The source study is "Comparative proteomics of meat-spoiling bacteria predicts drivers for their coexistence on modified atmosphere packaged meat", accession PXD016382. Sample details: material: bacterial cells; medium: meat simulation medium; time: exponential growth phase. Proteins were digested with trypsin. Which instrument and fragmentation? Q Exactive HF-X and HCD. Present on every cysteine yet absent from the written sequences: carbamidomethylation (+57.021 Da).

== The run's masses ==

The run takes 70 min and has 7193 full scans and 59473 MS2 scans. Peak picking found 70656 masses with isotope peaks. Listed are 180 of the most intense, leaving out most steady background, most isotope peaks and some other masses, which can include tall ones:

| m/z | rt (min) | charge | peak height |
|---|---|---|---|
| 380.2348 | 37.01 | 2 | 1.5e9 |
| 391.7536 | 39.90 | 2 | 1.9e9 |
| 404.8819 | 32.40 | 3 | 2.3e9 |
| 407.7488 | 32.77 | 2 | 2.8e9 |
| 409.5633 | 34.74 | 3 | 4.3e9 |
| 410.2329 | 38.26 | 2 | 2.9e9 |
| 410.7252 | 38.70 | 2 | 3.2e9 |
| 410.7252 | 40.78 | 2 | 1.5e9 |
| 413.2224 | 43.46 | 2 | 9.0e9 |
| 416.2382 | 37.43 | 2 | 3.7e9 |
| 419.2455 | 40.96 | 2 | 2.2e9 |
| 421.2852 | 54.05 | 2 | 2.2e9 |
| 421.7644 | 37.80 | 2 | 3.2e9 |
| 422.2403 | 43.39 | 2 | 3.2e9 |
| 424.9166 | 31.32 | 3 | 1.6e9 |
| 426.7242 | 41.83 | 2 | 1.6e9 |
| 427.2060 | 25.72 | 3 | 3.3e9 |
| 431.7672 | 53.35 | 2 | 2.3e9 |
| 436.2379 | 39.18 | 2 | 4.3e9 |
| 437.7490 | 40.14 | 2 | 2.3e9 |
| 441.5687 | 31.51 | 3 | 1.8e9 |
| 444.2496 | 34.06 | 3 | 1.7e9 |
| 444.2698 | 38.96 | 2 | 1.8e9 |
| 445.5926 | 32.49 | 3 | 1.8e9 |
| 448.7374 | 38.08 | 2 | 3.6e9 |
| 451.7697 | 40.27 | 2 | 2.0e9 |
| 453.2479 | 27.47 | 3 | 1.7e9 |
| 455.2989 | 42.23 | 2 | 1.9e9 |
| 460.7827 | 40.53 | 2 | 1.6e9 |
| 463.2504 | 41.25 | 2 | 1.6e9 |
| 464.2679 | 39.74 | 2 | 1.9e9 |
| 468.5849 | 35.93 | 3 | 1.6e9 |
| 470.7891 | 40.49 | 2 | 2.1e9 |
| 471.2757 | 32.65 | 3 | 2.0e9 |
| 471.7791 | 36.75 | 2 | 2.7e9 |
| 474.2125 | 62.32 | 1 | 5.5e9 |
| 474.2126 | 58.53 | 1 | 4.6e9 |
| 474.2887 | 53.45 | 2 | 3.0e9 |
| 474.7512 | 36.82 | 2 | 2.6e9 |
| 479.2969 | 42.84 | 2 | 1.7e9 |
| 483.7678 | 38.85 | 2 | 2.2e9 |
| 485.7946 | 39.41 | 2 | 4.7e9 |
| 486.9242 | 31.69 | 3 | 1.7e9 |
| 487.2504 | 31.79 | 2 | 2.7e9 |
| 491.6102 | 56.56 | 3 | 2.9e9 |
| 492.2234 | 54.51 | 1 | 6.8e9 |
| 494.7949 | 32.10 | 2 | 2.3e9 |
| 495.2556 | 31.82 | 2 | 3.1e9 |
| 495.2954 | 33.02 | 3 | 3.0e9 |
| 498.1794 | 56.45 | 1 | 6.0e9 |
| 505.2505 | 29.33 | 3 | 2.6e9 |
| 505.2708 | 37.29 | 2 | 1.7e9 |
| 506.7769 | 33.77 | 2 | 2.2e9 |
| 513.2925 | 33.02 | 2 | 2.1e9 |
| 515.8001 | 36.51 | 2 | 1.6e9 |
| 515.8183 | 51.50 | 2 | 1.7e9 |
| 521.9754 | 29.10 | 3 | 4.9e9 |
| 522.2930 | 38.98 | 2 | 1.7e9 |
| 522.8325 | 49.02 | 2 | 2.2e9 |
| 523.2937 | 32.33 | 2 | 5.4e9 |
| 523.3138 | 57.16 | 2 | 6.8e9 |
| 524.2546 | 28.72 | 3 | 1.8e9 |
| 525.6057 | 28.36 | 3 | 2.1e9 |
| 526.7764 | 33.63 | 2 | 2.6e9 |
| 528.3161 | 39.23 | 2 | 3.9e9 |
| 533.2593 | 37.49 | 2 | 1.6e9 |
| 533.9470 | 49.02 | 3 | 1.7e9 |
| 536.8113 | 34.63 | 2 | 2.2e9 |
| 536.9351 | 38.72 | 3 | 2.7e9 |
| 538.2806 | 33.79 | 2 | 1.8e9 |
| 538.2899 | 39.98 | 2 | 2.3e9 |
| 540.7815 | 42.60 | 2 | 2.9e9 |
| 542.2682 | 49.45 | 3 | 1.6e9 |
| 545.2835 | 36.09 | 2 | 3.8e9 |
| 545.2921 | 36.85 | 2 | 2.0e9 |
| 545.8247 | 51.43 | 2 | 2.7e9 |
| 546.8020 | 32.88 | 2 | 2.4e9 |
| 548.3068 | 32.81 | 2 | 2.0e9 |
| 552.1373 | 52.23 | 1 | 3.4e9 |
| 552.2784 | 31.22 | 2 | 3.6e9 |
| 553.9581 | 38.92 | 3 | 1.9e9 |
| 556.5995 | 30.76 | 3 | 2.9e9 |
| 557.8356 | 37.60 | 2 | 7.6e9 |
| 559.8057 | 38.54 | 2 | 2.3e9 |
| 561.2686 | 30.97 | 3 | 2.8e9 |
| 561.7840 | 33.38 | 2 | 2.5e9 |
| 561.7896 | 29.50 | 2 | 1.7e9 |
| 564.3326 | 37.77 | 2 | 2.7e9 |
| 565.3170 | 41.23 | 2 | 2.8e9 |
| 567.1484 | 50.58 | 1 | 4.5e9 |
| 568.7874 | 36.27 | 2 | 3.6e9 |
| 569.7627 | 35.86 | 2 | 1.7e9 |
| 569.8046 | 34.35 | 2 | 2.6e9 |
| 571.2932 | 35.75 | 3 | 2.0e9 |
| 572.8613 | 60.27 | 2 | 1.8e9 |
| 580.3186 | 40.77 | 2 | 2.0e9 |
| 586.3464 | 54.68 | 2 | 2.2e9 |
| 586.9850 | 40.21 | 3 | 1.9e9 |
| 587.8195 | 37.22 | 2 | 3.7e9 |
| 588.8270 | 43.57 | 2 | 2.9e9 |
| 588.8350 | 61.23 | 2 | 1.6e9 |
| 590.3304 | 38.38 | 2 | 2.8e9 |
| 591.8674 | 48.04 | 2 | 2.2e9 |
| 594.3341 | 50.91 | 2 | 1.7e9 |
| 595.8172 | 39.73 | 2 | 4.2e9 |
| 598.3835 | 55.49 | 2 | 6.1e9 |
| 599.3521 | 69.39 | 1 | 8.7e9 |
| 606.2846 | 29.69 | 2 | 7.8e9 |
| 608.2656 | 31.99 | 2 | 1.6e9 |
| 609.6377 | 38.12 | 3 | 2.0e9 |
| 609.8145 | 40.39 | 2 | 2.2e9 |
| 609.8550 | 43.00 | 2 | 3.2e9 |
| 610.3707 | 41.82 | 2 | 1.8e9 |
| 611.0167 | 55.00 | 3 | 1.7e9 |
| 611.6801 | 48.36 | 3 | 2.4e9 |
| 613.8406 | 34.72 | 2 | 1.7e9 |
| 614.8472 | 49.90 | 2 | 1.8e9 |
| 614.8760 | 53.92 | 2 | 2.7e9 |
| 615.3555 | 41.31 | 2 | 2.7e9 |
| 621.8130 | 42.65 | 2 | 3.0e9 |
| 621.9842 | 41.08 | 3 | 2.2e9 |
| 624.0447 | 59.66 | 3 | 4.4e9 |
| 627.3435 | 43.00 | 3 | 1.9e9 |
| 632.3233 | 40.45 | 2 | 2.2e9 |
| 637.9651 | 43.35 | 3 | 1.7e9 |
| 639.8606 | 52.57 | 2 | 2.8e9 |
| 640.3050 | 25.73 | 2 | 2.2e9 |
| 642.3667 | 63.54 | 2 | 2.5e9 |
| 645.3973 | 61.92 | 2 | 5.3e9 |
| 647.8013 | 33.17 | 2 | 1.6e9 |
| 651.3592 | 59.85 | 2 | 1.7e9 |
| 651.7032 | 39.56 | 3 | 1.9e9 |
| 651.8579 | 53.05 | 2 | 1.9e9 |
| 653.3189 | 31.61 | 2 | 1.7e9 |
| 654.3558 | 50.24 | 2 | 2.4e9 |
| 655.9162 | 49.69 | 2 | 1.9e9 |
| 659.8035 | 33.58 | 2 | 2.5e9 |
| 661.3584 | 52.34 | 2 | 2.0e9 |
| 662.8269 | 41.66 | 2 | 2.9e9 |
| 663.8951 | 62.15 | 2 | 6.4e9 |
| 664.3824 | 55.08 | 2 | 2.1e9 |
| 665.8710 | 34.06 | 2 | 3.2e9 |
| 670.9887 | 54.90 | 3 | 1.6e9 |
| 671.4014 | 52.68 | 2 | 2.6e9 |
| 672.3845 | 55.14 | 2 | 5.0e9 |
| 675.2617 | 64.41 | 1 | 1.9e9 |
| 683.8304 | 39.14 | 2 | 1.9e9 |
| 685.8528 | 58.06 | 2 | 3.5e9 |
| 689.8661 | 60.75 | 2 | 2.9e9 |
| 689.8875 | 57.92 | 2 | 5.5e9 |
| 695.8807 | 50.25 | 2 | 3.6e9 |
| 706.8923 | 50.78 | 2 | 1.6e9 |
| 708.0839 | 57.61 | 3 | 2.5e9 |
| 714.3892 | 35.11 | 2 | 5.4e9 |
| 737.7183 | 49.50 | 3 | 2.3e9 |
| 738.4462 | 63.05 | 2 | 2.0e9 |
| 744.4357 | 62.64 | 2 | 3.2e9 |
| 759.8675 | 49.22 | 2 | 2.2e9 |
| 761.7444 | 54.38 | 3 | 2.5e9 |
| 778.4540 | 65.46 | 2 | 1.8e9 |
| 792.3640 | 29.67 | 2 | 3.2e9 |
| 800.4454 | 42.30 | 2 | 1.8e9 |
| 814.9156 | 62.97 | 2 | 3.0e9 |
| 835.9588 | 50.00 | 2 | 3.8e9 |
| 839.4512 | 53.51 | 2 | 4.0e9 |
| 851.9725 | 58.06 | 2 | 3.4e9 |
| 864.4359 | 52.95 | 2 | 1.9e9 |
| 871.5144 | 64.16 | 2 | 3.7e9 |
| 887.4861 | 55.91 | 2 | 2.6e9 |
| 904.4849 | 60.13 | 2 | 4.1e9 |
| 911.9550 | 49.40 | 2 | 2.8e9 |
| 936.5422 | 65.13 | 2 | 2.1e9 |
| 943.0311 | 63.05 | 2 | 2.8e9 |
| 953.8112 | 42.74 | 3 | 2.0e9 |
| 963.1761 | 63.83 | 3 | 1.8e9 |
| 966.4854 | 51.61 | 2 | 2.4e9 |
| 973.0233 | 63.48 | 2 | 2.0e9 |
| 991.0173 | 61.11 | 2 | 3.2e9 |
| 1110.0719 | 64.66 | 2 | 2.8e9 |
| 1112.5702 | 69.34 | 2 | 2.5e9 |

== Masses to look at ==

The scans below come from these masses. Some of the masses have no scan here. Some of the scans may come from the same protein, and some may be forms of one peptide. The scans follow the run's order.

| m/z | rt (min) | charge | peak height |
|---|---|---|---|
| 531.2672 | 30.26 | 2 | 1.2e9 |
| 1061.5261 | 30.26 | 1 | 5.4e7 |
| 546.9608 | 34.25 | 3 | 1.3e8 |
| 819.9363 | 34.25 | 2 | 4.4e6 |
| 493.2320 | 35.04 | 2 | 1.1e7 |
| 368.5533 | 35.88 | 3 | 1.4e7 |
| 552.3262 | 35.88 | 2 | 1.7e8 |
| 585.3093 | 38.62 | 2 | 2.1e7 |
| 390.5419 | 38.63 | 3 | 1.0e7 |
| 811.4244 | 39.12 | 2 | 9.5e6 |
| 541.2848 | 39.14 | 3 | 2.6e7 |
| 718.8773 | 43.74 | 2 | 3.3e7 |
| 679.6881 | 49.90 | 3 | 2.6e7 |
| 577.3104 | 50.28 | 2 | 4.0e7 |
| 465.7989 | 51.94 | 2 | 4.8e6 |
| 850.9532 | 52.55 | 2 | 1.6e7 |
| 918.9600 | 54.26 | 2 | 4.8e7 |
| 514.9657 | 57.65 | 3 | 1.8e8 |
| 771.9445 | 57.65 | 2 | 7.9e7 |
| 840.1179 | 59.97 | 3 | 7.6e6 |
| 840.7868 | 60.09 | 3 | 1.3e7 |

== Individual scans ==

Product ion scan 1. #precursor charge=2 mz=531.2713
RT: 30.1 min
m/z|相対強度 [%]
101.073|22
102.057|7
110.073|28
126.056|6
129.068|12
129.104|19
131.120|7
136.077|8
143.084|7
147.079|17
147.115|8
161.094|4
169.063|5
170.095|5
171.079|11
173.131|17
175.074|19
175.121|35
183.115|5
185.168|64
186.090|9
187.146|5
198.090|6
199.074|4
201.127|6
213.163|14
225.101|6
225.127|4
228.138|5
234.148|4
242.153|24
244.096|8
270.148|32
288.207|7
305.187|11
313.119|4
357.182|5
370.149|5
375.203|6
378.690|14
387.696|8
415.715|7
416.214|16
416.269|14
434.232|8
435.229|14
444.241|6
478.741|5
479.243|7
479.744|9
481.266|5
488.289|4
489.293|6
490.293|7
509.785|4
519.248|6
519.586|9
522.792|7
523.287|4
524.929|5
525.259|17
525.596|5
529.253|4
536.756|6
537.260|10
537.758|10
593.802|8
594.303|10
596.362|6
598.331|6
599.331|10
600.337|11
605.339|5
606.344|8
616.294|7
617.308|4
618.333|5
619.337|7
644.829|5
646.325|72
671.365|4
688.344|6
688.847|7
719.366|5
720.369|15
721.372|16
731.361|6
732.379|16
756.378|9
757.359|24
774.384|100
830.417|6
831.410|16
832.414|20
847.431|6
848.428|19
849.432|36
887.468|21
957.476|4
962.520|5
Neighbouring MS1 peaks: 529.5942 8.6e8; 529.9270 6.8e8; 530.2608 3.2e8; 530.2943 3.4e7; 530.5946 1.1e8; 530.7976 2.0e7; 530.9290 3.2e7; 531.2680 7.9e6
Annotated peaks:
175.121: y1 +R
288.207: y2 +I
416.269: y3 +Q
646.325: y5 +DD
774.384: y6 +Q
387.696: y6++
887.468: y7 +I
444.241: y7++
175.074: b2 +SS
756.378: y6-H2O
757.359: y6-NH3
378.690: y6-H2O++
435.229: y7-H2O++
957.476: y8-NH3
479.243: y8-NH3++
270.148: b3-H2O
147.079: a2
357.182: internal-IQD
101.073: Imm-Q
Interpretation: SSIQDDQIR, 0.99
Probable second peptide in the scan: VIQDAVEGTK (2+, m/z 530.29): y1 147.115, b2 213.163, y3 305.187, y4 434.232, y7 719.366, y8 847.431

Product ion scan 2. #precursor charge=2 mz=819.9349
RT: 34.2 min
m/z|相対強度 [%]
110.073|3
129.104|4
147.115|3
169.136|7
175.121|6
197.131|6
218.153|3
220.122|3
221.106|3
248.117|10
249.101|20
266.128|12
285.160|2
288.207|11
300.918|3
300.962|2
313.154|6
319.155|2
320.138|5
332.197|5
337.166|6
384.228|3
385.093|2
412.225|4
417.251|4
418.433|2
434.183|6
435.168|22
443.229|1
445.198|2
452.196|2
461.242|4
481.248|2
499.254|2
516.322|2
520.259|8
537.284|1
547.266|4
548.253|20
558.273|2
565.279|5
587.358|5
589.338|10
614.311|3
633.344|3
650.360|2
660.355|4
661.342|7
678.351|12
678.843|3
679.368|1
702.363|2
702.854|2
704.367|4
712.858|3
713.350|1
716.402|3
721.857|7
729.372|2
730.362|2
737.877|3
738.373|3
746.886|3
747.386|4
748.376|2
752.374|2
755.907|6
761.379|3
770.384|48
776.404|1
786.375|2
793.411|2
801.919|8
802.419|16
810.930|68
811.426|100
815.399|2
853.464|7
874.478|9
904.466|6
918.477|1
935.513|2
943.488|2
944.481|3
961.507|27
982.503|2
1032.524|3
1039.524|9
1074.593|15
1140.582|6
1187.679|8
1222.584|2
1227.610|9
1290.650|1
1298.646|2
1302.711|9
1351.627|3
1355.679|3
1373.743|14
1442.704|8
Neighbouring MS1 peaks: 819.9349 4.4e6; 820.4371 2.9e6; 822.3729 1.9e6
Annotated peaks:
147.115: y1 +K
218.153: y2 +A
332.197: y3 +N
461.242: y4 +E
589.338: y5 +K
704.367: y6 +D
874.478: y8 +GI
961.507: y9 +S
1074.593: y10 +I
1187.679: y11 +L
1302.711: y12 +D
1373.743: y13 +A
755.907: y14++ +H
266.128: b2 +QH
337.166: b3 +A
452.196: b4 +D
565.279: b5 +L
935.513: b9
746.886: b14++
129.104: y1-H2O
443.229: y4-H2O
943.488: y9-H2O
944.481: y9-NH3
248.117: b2-H2O
249.101: b2-NH3
319.155: b3-H2O
320.138: b3-NH3
434.183: b4-H2O
435.168: b4-NH3
547.266: b5-H2O
548.253: b5-NH3
660.355: b6-H2O
661.342: b6-NH3
747.386: b7-H2O
748.376: b7-NH3
918.477: b9-NH3
1032.524: b10-H2O
1290.650: b12-NH3
702.363: b13-H2O++
702.854: b13-NH3++
737.877: b14-H2O++
738.373: b14-NH3++
537.284: a5
810.930: precursor-H2O++
811.426: precursor-NH3++
110.073: Imm-H
Interpretation: QHADLISGIDKENAK, 0.99

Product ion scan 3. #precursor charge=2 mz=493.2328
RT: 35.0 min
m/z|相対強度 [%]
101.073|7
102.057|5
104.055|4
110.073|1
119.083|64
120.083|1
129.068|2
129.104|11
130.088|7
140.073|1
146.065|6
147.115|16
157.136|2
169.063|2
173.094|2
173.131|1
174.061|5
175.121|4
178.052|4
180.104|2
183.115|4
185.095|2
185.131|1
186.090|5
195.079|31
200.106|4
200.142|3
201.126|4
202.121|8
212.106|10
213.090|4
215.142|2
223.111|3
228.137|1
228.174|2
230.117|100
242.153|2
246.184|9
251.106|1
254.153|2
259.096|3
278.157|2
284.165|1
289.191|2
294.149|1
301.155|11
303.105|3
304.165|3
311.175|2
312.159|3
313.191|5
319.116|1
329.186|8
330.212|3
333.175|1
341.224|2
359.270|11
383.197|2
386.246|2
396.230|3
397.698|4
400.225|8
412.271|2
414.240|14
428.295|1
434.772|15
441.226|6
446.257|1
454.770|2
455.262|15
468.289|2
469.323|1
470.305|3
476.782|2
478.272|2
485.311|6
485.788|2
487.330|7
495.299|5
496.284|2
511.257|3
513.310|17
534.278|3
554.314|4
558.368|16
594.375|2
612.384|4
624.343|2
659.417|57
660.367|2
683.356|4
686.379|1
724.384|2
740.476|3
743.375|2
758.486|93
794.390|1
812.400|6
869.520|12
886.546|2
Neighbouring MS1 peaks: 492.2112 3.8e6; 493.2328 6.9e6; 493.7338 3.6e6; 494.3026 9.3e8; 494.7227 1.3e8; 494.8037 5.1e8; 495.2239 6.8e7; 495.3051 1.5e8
Annotated peaks:
175.121: y1 +R
304.165: y2 +E
441.226: y3 +H
554.314: y4 +I
683.356: y5 +E
812.400: y6 +E
174.061: b1 +(ac)-M
303.105: b2 +E
333.175: y5-H2O++
794.390: y6-H2O
397.698: y6-H2O++
146.065: a1
102.057: Imm-E
104.055: Imm-M
110.073: Imm-H
Interpretation: (ac)-MEEIHER, 0.90

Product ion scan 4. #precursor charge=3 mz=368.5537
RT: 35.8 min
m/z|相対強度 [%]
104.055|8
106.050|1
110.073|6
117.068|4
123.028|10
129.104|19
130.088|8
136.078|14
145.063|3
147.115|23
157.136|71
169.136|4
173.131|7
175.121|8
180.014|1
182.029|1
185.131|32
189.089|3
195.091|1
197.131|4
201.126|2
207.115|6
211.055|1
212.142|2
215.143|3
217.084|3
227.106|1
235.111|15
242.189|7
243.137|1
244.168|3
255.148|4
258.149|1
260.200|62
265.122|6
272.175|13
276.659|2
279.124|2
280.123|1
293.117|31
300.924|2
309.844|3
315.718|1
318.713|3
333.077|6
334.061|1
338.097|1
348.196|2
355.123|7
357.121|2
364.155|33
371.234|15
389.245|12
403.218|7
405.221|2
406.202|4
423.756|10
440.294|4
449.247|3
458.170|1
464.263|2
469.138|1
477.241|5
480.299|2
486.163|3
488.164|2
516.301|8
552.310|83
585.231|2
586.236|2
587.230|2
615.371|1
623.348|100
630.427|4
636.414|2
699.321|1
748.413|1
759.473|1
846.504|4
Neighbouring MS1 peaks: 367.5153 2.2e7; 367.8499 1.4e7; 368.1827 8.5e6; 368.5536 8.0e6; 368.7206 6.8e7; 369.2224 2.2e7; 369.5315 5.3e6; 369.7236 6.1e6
Annotated peaks:
147.115: y1 +K
389.245: y3 +LE
630.427: y5 +IK
315.718: y5++
759.473: y6 +E
846.504: y7 +S
423.756: y7++
480.299: y8++ +I
145.063: b2 +GS
258.149: b3 +I
129.104: y1-H2O
130.088: y1-NH3
371.234: y3-H2O
117.068: a2
Interpretation: GSISEIKLEK, 0.85
Probable second peptide in the scan: CGHMVLMPR (3+, m/z 367.51): y1 175.121, y2 272.175, b3 355.123, y3 403.218, b4 486.163, y4 516.301, b5 585.231, y5 615.371

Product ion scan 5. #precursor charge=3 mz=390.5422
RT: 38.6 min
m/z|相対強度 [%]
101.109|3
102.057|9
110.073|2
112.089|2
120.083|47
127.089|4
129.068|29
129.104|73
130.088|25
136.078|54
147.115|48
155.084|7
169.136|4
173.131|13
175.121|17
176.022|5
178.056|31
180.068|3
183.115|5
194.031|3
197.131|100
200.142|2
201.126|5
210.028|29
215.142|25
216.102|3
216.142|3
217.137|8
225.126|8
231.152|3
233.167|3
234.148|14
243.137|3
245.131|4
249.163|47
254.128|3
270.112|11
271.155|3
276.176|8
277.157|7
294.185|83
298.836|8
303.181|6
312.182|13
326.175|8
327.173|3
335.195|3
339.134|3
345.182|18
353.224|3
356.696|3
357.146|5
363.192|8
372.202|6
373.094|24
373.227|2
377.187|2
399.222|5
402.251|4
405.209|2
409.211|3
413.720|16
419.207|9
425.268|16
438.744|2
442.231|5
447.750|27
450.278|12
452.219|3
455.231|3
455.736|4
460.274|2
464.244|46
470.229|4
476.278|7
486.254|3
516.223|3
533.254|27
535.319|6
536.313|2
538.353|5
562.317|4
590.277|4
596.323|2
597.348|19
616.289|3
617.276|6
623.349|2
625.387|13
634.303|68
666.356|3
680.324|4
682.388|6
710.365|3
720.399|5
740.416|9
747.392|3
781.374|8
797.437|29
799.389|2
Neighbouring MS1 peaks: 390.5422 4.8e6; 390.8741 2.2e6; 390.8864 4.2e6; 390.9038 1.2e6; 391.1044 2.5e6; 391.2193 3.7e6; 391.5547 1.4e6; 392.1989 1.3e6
Annotated peaks:
147.115: y1 +K
294.185: y2 +F
409.211: y3 +D
356.696: y5++ +RF
413.720: y6++ +N
464.244: y7++ +T
243.137: b2 +EI
129.104: y1-H2O
130.088: y1-NH3
276.176: y2-H2O
277.157: y2-NH3
405.209: y6-NH3++
455.736: y7-NH3++
225.126: b2-H2O
326.175: b3-H2O
596.323: b5-H2O
372.202: b6-H2O++
102.057: a1
215.142: a2
419.207: internal-RFD
533.254: internal-NRFD
101.109: Imm-K
112.089: Imm-R-NH3
120.083: Imm-F
Interpretation: EITNRFDFK, 0.99
Probable second peptide in the scan: YIPGDSIIHR (3+, m/z 390.89): y1 175.121, y2 312.182, y3 425.268, y4 538.353, y5 625.387, y6 740.416, y7 797.437

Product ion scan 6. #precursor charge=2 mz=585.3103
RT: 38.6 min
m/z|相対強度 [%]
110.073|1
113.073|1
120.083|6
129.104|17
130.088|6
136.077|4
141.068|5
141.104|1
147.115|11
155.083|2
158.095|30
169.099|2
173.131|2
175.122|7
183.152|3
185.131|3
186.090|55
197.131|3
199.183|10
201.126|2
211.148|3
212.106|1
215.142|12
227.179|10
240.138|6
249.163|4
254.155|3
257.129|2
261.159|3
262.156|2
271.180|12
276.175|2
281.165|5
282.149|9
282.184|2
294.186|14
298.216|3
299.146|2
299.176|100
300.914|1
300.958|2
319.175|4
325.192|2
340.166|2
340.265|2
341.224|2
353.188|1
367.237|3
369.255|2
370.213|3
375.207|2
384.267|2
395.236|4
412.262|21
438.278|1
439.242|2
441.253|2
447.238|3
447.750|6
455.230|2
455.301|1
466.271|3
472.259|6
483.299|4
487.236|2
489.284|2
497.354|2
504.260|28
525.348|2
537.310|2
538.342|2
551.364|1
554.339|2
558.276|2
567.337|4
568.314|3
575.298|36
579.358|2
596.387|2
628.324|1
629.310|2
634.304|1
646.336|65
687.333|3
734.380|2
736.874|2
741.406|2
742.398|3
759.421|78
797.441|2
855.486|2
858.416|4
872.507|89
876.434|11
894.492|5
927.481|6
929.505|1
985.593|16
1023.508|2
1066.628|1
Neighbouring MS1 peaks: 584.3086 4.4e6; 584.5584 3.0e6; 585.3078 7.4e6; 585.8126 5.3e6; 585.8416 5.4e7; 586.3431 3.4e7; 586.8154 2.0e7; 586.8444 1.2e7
Annotated peaks:
147.115: y1 +K
294.186: y2 +F
927.481: y7
876.434: b7
1023.508: b8 +F
129.104: y1-H2O
130.088: y1-NH3
276.175: y2-H2O
858.416: b7-H2O
215.142: a2
120.083: Imm-F
Interpretation: EITNRFDFK, 0.90
Probable second peptide in the scan: NAIILAAGQGSR (2+, m/z 585.84): y1 175.122, b2 186.090, y2 262.156, b3 299.176, y3 319.175, b4 412.262, y4 447.238, y5 504.260, b5 525.348, y6 575.298, b6 596.387, y7 646.336, y8 759.421, y9 872.507, y10 985.593

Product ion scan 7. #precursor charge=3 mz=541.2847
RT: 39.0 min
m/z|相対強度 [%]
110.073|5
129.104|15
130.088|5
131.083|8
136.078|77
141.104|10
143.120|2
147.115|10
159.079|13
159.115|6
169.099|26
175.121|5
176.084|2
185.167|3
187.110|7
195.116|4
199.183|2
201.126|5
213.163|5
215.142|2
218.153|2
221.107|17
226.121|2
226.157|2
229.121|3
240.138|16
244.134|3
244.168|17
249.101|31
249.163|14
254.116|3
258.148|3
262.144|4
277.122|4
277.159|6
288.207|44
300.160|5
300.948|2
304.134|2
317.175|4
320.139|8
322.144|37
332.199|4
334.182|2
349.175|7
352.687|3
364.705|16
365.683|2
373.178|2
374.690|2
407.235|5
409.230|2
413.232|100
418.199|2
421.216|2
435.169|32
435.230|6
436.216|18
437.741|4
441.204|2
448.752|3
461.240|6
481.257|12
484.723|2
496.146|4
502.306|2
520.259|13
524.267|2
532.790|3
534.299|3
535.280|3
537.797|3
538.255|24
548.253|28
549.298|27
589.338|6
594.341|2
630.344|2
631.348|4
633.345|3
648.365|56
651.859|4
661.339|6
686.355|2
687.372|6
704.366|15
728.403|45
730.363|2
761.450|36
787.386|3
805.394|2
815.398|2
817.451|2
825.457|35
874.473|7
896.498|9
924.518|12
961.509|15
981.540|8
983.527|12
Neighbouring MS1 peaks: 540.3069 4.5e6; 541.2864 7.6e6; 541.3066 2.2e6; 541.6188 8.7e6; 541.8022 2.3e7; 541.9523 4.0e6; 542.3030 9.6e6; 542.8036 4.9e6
Relative to scan 2, the neutral mass is about 17.02 Da lighter. Shared peaks include scan 2's y1, y2, y3, y4, y5, y6, y8 and y9. Moved by the same mass: scan 2's b2 to 249.101, b3 to 320.139, b4 to 435.169, b5 to 548.253.
Annotated peaks:
147.115: y1 +K
218.153: y2 +A
332.199: y3 +N
461.240: y4 +E
589.338: y5 +K
704.366: y6 +D
352.687: y6++
817.451: y7 +I
409.230: y7++
874.473: y8 +G
437.741: y8++
961.509: y9 +S
481.257: y9++
537.797: y10++ +I
594.341: y11++ +L
651.859: y12++ +D
687.372: y13++ +A
249.101: b2 +(pyro)-QH
320.139: b3 +A
435.169: b4 +D
548.253: b5 +L
661.339: b6 +I
374.690: b7++ +S
805.394: b8 +G
129.104: y1-H2O
130.088: y1-NH3
201.126: y2-NH3
686.355: y6-H2O
730.363: b7-H2O
365.683: b7-H2O++
787.386: b8-H2O
221.107: a2
520.259: a5
633.345: a6
535.280: precursor-H2O+++
240.138: internal-ISG-H2O
258.148: internal-ISG
300.160: internal-ADL
373.178: internal-DKE
110.073: Imm-H
Interpretation: (pyro)-QHADLISGIDKENAK, 0.99
Probable second peptide in the scan: TGYIVISSDK (2+, m/z 541.80): b2 159.079, y2 262.144, b3 322.144, y3 349.175, b4 435.230, b5 534.299, y5 549.298, y6 648.365, y7 761.450, y8 924.518, y9 981.540

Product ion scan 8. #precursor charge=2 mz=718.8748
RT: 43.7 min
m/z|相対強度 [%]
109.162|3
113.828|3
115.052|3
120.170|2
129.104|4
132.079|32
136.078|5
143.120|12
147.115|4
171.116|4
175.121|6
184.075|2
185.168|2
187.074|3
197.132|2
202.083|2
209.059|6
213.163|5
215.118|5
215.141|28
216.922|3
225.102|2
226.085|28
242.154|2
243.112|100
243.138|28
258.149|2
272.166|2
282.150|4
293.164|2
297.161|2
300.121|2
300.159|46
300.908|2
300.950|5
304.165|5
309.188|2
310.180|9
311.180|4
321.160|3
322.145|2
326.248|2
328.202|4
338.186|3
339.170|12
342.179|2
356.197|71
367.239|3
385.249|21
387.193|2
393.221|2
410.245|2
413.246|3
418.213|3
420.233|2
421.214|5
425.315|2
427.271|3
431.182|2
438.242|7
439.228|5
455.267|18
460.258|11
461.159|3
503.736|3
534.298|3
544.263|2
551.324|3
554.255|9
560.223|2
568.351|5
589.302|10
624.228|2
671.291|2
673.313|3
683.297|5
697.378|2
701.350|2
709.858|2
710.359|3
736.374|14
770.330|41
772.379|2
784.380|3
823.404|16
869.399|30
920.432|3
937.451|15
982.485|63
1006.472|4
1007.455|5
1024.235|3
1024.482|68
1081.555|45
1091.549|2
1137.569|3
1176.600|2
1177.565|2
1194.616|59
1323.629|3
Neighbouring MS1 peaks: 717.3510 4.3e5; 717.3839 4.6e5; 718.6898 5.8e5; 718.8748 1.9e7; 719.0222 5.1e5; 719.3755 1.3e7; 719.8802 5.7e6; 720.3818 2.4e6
Annotated peaks:
147.115: y1 +K
310.180: y2 +Y
439.228: y3 +E
554.255: y4 +D
683.297: y5 +E
770.330: y6 +S
869.399: y7 +V
982.485: y8 +L
1081.555: y9 +V
243.112: b2 +NQ
356.197: b3 +L
455.267: b4 +V
568.351: b5 +L
129.104: y1-H2O
421.214: y3-H2O
225.102: b2-H2O
226.085: b2-NH3
338.186: b3-H2O
339.170: b3-NH3
438.242: b4-NH3
551.324: b5-NH3
215.118: a2
328.202: a3
427.271: a4
710.359: precursor-NH3++
185.168: internal-LV-CO
213.163: internal-LV
242.154: internal-QL
326.248: internal-LVL
425.315: internal-LVLV
431.182: internal-VSED
461.159: internal-SEDE
136.078: Imm-Y
Interpretation: NQLVLVSEDEYK, 0.99

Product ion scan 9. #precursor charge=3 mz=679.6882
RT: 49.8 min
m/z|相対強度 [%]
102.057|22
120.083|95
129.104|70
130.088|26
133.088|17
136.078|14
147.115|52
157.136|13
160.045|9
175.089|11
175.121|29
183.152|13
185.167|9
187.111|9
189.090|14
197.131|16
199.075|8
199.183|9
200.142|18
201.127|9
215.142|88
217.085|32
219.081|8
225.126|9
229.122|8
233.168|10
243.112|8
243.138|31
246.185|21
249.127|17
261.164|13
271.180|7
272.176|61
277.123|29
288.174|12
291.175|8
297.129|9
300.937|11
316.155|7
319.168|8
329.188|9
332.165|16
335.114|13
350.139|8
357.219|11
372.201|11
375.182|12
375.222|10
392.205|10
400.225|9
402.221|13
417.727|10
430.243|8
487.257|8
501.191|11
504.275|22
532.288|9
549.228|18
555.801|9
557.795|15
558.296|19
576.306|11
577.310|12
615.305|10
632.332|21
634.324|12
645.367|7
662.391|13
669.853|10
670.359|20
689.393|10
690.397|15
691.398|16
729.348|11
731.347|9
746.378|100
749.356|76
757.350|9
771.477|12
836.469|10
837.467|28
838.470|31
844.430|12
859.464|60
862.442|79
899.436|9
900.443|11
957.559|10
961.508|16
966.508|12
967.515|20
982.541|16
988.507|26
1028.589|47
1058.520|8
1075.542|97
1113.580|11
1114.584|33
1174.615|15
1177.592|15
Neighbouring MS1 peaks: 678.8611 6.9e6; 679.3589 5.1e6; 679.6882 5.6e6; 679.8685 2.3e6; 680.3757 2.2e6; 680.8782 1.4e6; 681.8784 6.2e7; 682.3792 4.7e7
Annotated peaks:
147.115: y1 +K
246.185: y2 +V
504.275: y4 +EE
632.332: y5 +Q
746.378: y6 +N
859.464: y7 +I
988.507: y8 +E
1075.542: y9 +S
1174.615: y10 +V
200.142: b2 +AK
329.188: b3 +E
400.225: b4 +A
487.257: b5 +S
634.324: b6 +F
749.356: b7 +D
375.182: b7++
862.442: b8 +I
961.508: b9 +V
1177.592: b11 +SE
129.104: y1-H2O
130.088: y1-NH3
357.219: y3-H2O
615.305: y5-NH3
729.348: y6-NH3
1058.520: y9-NH3
731.347: b7-H2O
844.430: b8-H2O
187.111: internal-VS
189.090: internal-SE-CO
199.075: internal-SE-H2O
201.127: internal-DI-CO
215.142: internal-EI-CO
217.085: internal-SE
225.126: internal-EI-H2O
229.122: internal-DI
243.112: internal-NQ
243.138: internal-EI
316.155: internal-VSE
350.139: internal-SFD
102.057: Imm-E
120.083: Imm-F
Interpretation: AKEASFDIVSEINQEEVK at M+1, 0.99

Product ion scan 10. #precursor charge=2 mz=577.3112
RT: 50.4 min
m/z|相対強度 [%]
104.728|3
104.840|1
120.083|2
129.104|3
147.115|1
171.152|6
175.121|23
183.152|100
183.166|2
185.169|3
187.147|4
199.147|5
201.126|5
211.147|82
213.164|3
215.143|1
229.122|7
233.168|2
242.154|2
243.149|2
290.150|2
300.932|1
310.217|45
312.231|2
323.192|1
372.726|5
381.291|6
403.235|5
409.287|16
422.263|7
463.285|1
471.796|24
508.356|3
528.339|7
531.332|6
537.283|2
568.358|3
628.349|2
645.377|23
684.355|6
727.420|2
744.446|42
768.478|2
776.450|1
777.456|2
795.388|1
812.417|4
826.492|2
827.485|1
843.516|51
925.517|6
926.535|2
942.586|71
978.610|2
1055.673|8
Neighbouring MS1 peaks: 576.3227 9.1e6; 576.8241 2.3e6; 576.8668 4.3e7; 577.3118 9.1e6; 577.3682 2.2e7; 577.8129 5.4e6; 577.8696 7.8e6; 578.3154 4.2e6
Annotated peaks:
175.121: y1 +R
537.283: y4 +TNF
684.355: y5 +F
812.417: y6 +Q
229.122: b2 +VE
795.388: y6-NH3
201.126: a2
120.083: Imm-F
Interpretation: VELQFTNFR, 0.90

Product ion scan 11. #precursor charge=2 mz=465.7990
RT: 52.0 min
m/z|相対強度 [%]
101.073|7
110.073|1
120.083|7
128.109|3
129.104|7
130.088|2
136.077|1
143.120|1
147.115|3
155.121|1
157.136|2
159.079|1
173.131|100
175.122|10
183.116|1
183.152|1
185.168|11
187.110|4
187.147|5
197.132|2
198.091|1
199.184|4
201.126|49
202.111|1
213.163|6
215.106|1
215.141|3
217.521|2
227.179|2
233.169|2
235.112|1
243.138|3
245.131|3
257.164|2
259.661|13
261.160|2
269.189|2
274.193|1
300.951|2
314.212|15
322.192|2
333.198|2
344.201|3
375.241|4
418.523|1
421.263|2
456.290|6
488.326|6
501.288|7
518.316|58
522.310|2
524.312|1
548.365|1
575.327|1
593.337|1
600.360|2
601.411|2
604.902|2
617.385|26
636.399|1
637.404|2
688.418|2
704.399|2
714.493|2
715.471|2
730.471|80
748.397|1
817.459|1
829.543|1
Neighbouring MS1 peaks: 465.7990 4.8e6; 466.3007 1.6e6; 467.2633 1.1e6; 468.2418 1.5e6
Annotated peaks:
175.122: y1 +R
274.193: y2 +V
421.263: y3 +F
518.316: y4 +P
259.661: y4++
617.385: y5 +V
730.471: y6 +I
829.543: y7 +V
201.126: b2 +TV
314.212: b3 +I
257.164: y2-NH3
501.288: y4-NH3
600.360: y5-NH3
183.116: b2-H2O
173.131: a2
185.168: internal-VI-CO
197.132: internal-VP
213.163: internal-VI
245.131: internal-PF
344.201: internal-VPF
120.083: Imm-F
Interpretation: TVIVPFVR, 0.99

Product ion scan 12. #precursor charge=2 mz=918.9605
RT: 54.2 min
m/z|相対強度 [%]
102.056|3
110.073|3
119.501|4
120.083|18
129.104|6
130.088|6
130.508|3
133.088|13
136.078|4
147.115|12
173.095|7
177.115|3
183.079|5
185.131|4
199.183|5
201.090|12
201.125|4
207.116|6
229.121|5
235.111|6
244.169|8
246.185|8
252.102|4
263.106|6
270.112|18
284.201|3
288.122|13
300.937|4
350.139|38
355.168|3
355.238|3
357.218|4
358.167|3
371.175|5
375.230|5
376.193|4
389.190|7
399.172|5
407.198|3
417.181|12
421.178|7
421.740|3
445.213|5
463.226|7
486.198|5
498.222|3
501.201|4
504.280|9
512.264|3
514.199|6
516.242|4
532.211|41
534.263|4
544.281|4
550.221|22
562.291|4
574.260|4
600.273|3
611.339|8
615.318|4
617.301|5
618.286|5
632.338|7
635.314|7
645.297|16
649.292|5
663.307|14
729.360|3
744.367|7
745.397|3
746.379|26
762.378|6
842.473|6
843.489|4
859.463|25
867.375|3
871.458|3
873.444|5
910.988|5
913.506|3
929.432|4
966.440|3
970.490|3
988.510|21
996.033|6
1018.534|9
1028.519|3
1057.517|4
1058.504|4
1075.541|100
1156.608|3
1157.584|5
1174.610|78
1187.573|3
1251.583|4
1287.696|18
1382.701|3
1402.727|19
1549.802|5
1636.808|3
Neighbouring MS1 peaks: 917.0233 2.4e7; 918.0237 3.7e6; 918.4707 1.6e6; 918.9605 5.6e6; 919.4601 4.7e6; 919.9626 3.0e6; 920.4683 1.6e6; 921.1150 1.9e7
Annotated peaks:
147.115: y1 +K
246.185: y2 +V
375.230: y3 +E
632.338: y5 +QE
746.379: y6 +N
859.463: y7 +I
988.510: y8 +E
1075.541: y9 +S
1174.610: y10 +V
1287.696: y11 +I
1402.727: y12 +D
1549.802: y13 +F
201.090: b2 +EA
288.122: b3 +S
550.221: b5 +FD
663.307: b6 +I
762.378: b7 +V
129.104: y1-H2O
130.088: y1-NH3
357.218: y3-H2O
970.490: y8-H2O
1156.608: y10-H2O
1157.584: y10-NH3
183.079: b2-H2O
270.112: b3-H2O
417.181: b4-H2O
532.211: b5-H2O
645.297: b6-H2O
744.367: b7-H2O
1187.573: b11-H2O
102.056: a1
173.095: a2
635.314: a6
201.125: internal-DI-CO
207.116: internal-SF-CO
229.121: internal-DI
235.111: internal-SF
263.106: internal-FD
350.139: internal-SFD
358.167: internal-EEV
376.193: internal-FDI
421.178: internal-ASFD
463.226: internal-SFDI
501.201: internal-NQEE
120.083: Imm-F
Interpretation: EASFDIVSEINQEEVK, 0.99

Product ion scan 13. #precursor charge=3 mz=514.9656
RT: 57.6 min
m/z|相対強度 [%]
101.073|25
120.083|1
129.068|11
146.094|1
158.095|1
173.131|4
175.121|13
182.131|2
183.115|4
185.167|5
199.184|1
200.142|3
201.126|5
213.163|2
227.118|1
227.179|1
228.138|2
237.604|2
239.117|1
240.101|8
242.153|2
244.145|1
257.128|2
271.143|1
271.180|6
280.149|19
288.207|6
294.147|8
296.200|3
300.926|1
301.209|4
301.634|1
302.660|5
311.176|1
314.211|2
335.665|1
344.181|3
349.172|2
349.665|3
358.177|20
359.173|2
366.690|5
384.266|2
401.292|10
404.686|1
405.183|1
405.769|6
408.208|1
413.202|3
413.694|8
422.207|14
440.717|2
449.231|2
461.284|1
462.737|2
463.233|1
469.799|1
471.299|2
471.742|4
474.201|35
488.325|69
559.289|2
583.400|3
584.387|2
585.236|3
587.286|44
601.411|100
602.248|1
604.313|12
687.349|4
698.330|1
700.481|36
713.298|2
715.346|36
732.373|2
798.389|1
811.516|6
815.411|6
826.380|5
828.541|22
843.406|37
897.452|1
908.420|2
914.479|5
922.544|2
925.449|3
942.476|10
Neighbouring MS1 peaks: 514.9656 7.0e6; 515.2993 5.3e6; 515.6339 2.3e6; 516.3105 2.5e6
Annotated peaks:
175.121: y1 +R
288.207: y2 +L
401.292: y3 +L
488.325: y4 +S
601.411: y5 +I
301.209: y5++
700.481: y6 +V
828.541: y7 +Q
244.145: b2 +SR
359.173: b3 +D
474.201: b4 +D
237.604: b4++
587.286: b5 +L
294.147: b5++
715.346: b6 +Q
358.177: b6++
843.406: b7 +Q
422.207: b7++
942.476: b8 +V
471.742: b8++
158.095: y1-NH3
271.180: y2-NH3
384.266: y3-NH3
471.299: y4-NH3
583.400: y5-H2O
584.387: y5-NH3
811.516: y7-NH3
405.769: y7-H2O++
469.799: y8-H2O++
227.118: b2-NH3
349.172: b6-H2O++
349.665: b6-NH3++
826.380: b7-NH3
413.202: b7-H2O++
413.694: b7-NH3++
925.449: b8-NH3
462.737: b8-H2O++
463.233: b8-NH3++
559.289: a5
687.349: a6
815.411: a7
914.479: a8
173.131: internal-IS-CO
183.115: internal-IS-H2O
185.167: internal-VI-CO
199.184: internal-LL-CO
200.142: internal-QV-CO
201.126: internal-IS
213.163: internal-VI
227.179: internal-LL
228.138: internal-QV
242.153: internal-LQ
257.128: internal-QQ
296.200: internal-ISL-H2O
314.211: internal-ISL
101.073: Imm-Q
Interpretation: SRDDLQQVISLLR, 0.99

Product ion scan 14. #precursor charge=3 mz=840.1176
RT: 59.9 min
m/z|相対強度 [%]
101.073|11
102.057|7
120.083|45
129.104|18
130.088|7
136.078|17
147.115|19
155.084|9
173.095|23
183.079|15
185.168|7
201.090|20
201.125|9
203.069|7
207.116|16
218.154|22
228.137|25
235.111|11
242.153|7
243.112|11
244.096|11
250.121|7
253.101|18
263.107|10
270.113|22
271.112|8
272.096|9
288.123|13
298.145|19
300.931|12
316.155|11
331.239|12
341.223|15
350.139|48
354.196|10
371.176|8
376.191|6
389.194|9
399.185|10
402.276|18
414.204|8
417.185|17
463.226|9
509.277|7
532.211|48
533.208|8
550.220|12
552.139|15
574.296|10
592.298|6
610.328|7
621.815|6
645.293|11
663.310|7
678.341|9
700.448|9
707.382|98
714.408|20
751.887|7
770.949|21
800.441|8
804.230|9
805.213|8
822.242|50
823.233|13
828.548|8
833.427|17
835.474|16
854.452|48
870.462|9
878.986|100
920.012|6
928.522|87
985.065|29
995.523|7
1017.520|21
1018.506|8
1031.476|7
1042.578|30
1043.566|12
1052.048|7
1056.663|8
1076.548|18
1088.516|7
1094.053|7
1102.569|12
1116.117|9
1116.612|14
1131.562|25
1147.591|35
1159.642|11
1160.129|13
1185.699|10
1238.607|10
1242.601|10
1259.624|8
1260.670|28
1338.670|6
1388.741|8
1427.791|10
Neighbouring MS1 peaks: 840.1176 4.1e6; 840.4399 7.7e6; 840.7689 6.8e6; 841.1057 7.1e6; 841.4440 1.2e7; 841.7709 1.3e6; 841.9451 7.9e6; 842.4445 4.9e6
Compared with scan 12, this peptide measures about 681.42 Da heavier. Shared peaks include scan 12's b2, b3, b5, b6 and y1. Shifted by that mass: that scan's y3 to 1056.663 (y10 here), y6 to 1427.791 (y13 here).
Annotated peaks:
147.115: y1 +K
218.154: y2 +A
331.239: y3 +L
402.276: y4 +A
700.448: y7 +NAI
828.548: y8 +K
1056.663: y10 +EV
1185.699: y11 +E
1427.791: y13 +NQ
714.408: y13++
770.949: y14++ +I
835.474: y15++ +E
878.986: y16++ +S
928.522: y17++ +V
985.065: y18++ +I
1042.578: y19++ +D
1116.117: y20++ +F
1159.642: y21++ +S
201.090: b2 +EA
288.123: b3 +S
550.220: b5 +FD
663.310: b6 +I
129.104: y1-H2O
130.088: y1-NH3
201.125: y2-NH3
920.012: y17-NH3++
183.079: b2-H2O
270.113: b3-H2O
417.185: b4-H2O
532.211: b5-H2O
645.293: b6-H2O
102.057: a1
173.095: a2
298.145: internal-VSE-H2O
316.155: internal-VSE
350.139: internal-SFD
376.191: internal-FDI
463.226: internal-SFDI
101.073: Imm-Q
120.083: Imm-F
1116.612: y20++ 13C
Interpretation: EASFDIVSEINQEEVKNAIALAK, 0.99

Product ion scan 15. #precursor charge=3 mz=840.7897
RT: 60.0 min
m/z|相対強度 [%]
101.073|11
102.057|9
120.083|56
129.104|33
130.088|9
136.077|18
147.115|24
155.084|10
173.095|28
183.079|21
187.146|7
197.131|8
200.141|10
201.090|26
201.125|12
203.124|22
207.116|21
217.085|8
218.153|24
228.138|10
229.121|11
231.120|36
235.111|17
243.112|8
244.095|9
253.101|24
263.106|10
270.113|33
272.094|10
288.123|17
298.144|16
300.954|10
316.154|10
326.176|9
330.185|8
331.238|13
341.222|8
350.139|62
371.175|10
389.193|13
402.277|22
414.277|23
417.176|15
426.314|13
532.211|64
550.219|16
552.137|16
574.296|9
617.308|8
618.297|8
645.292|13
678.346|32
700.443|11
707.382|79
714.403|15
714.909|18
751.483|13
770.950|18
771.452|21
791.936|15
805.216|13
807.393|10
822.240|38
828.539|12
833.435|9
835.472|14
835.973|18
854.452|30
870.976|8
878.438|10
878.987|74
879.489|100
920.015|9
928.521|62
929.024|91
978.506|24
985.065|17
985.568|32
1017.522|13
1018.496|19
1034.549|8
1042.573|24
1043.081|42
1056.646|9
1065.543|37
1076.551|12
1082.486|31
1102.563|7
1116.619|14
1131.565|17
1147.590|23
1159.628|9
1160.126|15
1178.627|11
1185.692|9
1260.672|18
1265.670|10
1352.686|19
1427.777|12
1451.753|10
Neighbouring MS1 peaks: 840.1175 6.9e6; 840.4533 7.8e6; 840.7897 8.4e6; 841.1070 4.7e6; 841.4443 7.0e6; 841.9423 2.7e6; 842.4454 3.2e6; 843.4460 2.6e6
Annotated peaks:
147.115: y1 +K
218.153: y2 +A
331.238: y3 +L
402.277: y4 +A
700.443: y7 +NAI
828.539: y8 +K
1056.646: y10 +EV
1185.692: y11 +E
714.403: y13++ +NQ
770.950: y14++ +I
835.472: y15++ +E
878.987: y16++ +S
928.521: y17++ +V
985.065: y18++ +I
1042.573: y19++ +D
1159.628: y21++ +SF
201.090: b2 +EA
288.123: b3 +S
550.219: b5 +FD
129.104: y1-H2O
130.088: y1-NH3
200.141: y2-H2O
201.125: y2-NH3
920.015: y17-NH3++
183.079: b2-H2O
270.113: b3-H2O
417.176: b4-H2O
532.211: b5-H2O
645.292: b6-H2O
102.057: a1
173.095: a2
298.144: internal-VSE-H2O
316.154: internal-VSE
350.139: internal-SFD
101.073: Imm-Q
120.083: Imm-F
714.909: y13++ 13C
771.452: y14++ 13C
835.973: y15++ 13C
879.489: y16++ 13C
929.024: y17++ 13C
985.568: y18++ 13C
1043.081: y19++ 13C
1160.126: y21++ 13C
Interpretation: EASFDIVSEINQEEVKNAIALAK at M+2, 0.99

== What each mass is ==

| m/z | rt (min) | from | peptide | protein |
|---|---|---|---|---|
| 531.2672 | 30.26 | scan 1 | SSIQDDQIR | Nucleotide-binding protein CKN69_10690 (A0A2R8A173) |
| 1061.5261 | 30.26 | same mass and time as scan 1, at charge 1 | SSIQDDQIR | Nucleotide-binding protein CKN69_10690 (A0A2R8A173) |
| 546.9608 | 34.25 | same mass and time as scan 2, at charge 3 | QHADLISGIDKENAK | Nucleotide-binding protein CKN69_10690 (A0A2R8A173) |
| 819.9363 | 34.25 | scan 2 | QHADLISGIDKENAK | Nucleotide-binding protein CKN69_10690 (A0A2R8A173) |
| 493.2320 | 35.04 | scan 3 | (ac)-MEEIHER | pstC |
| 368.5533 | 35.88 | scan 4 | GSISEIKLEK | Nucleotide-binding protein CKN69_10690 (A0A2R8A173) |
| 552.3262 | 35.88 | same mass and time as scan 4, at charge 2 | GSISEIKLEK | Nucleotide-binding protein CKN69_10690 (A0A2R8A173) |
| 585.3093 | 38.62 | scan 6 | EITNRFDFK | Nucleotide-binding protein CKN69_10690 (A0A2R8A173) |
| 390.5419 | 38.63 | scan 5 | EITNRFDFK | Nucleotide-binding protein CKN69_10690 (A0A2R8A173) |
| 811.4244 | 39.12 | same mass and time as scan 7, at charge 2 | (pyro)-QHADLISGIDKENAK | Nucleotide-binding protein CKN69_10690 (A0A2R8A173) |
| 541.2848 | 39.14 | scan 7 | (pyro)-QHADLISGIDKENAK | Nucleotide-binding protein CKN69_10690 (A0A2R8A173) |
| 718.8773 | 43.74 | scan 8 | NQLVLVSEDEYK | Nucleotide-binding protein CKN69_10690 (A0A2R8A173) |
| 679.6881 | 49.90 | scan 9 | AKEASFDIVSEINQEEVK at M+1 | Nucleotide-binding protein CKN69_10690 (A0A2R8A173) |
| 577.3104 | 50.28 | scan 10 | VELQFTNFR | Nucleotide-binding protein CKN69_10690 (A0A2R8A173) |
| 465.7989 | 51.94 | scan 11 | TVIVPFVR | pstC |
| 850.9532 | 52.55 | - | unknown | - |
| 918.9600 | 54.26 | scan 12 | EASFDIVSEINQEEVK | Nucleotide-binding protein CKN69_10690 (A0A2R8A173) |
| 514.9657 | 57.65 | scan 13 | SRDDLQQVISLLR | Nucleotide-binding protein CKN69_10690 (A0A2R8A173) |
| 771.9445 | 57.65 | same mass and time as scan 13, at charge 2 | SRDDLQQVISLLR | Nucleotide-binding protein CKN69_10690 (A0A2R8A173) |
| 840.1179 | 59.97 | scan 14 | EASFDIVSEINQEEVKNAIALAK | Nucleotide-binding protein CKN69_10690 (A0A2R8A173) |
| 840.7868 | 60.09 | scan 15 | EASFDIVSEINQEEVKNAIALAK at M+2 | Nucleotide-binding protein CKN69_10690 (A0A2R8A173) |

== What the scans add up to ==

- Scans 1, 2, 4, 5, 6, 7, 8, 9, 10, 12, 13, 14 and 15: 10 peptides of Nucleotide-binding protein CKN69_10690 (CKN69_10690, A0A2R8A173). These scans cover residues 2-26, 28-58, 95-109, 124-132, 137-149 and 155-163 of its 163 residues.
- Scans 3 and 11: 2 peptides of Phosphate transport system permease protein (pstC, A0A2R7ZY72). These scans cover residues 1-7 and 144-151 of its 306 residues.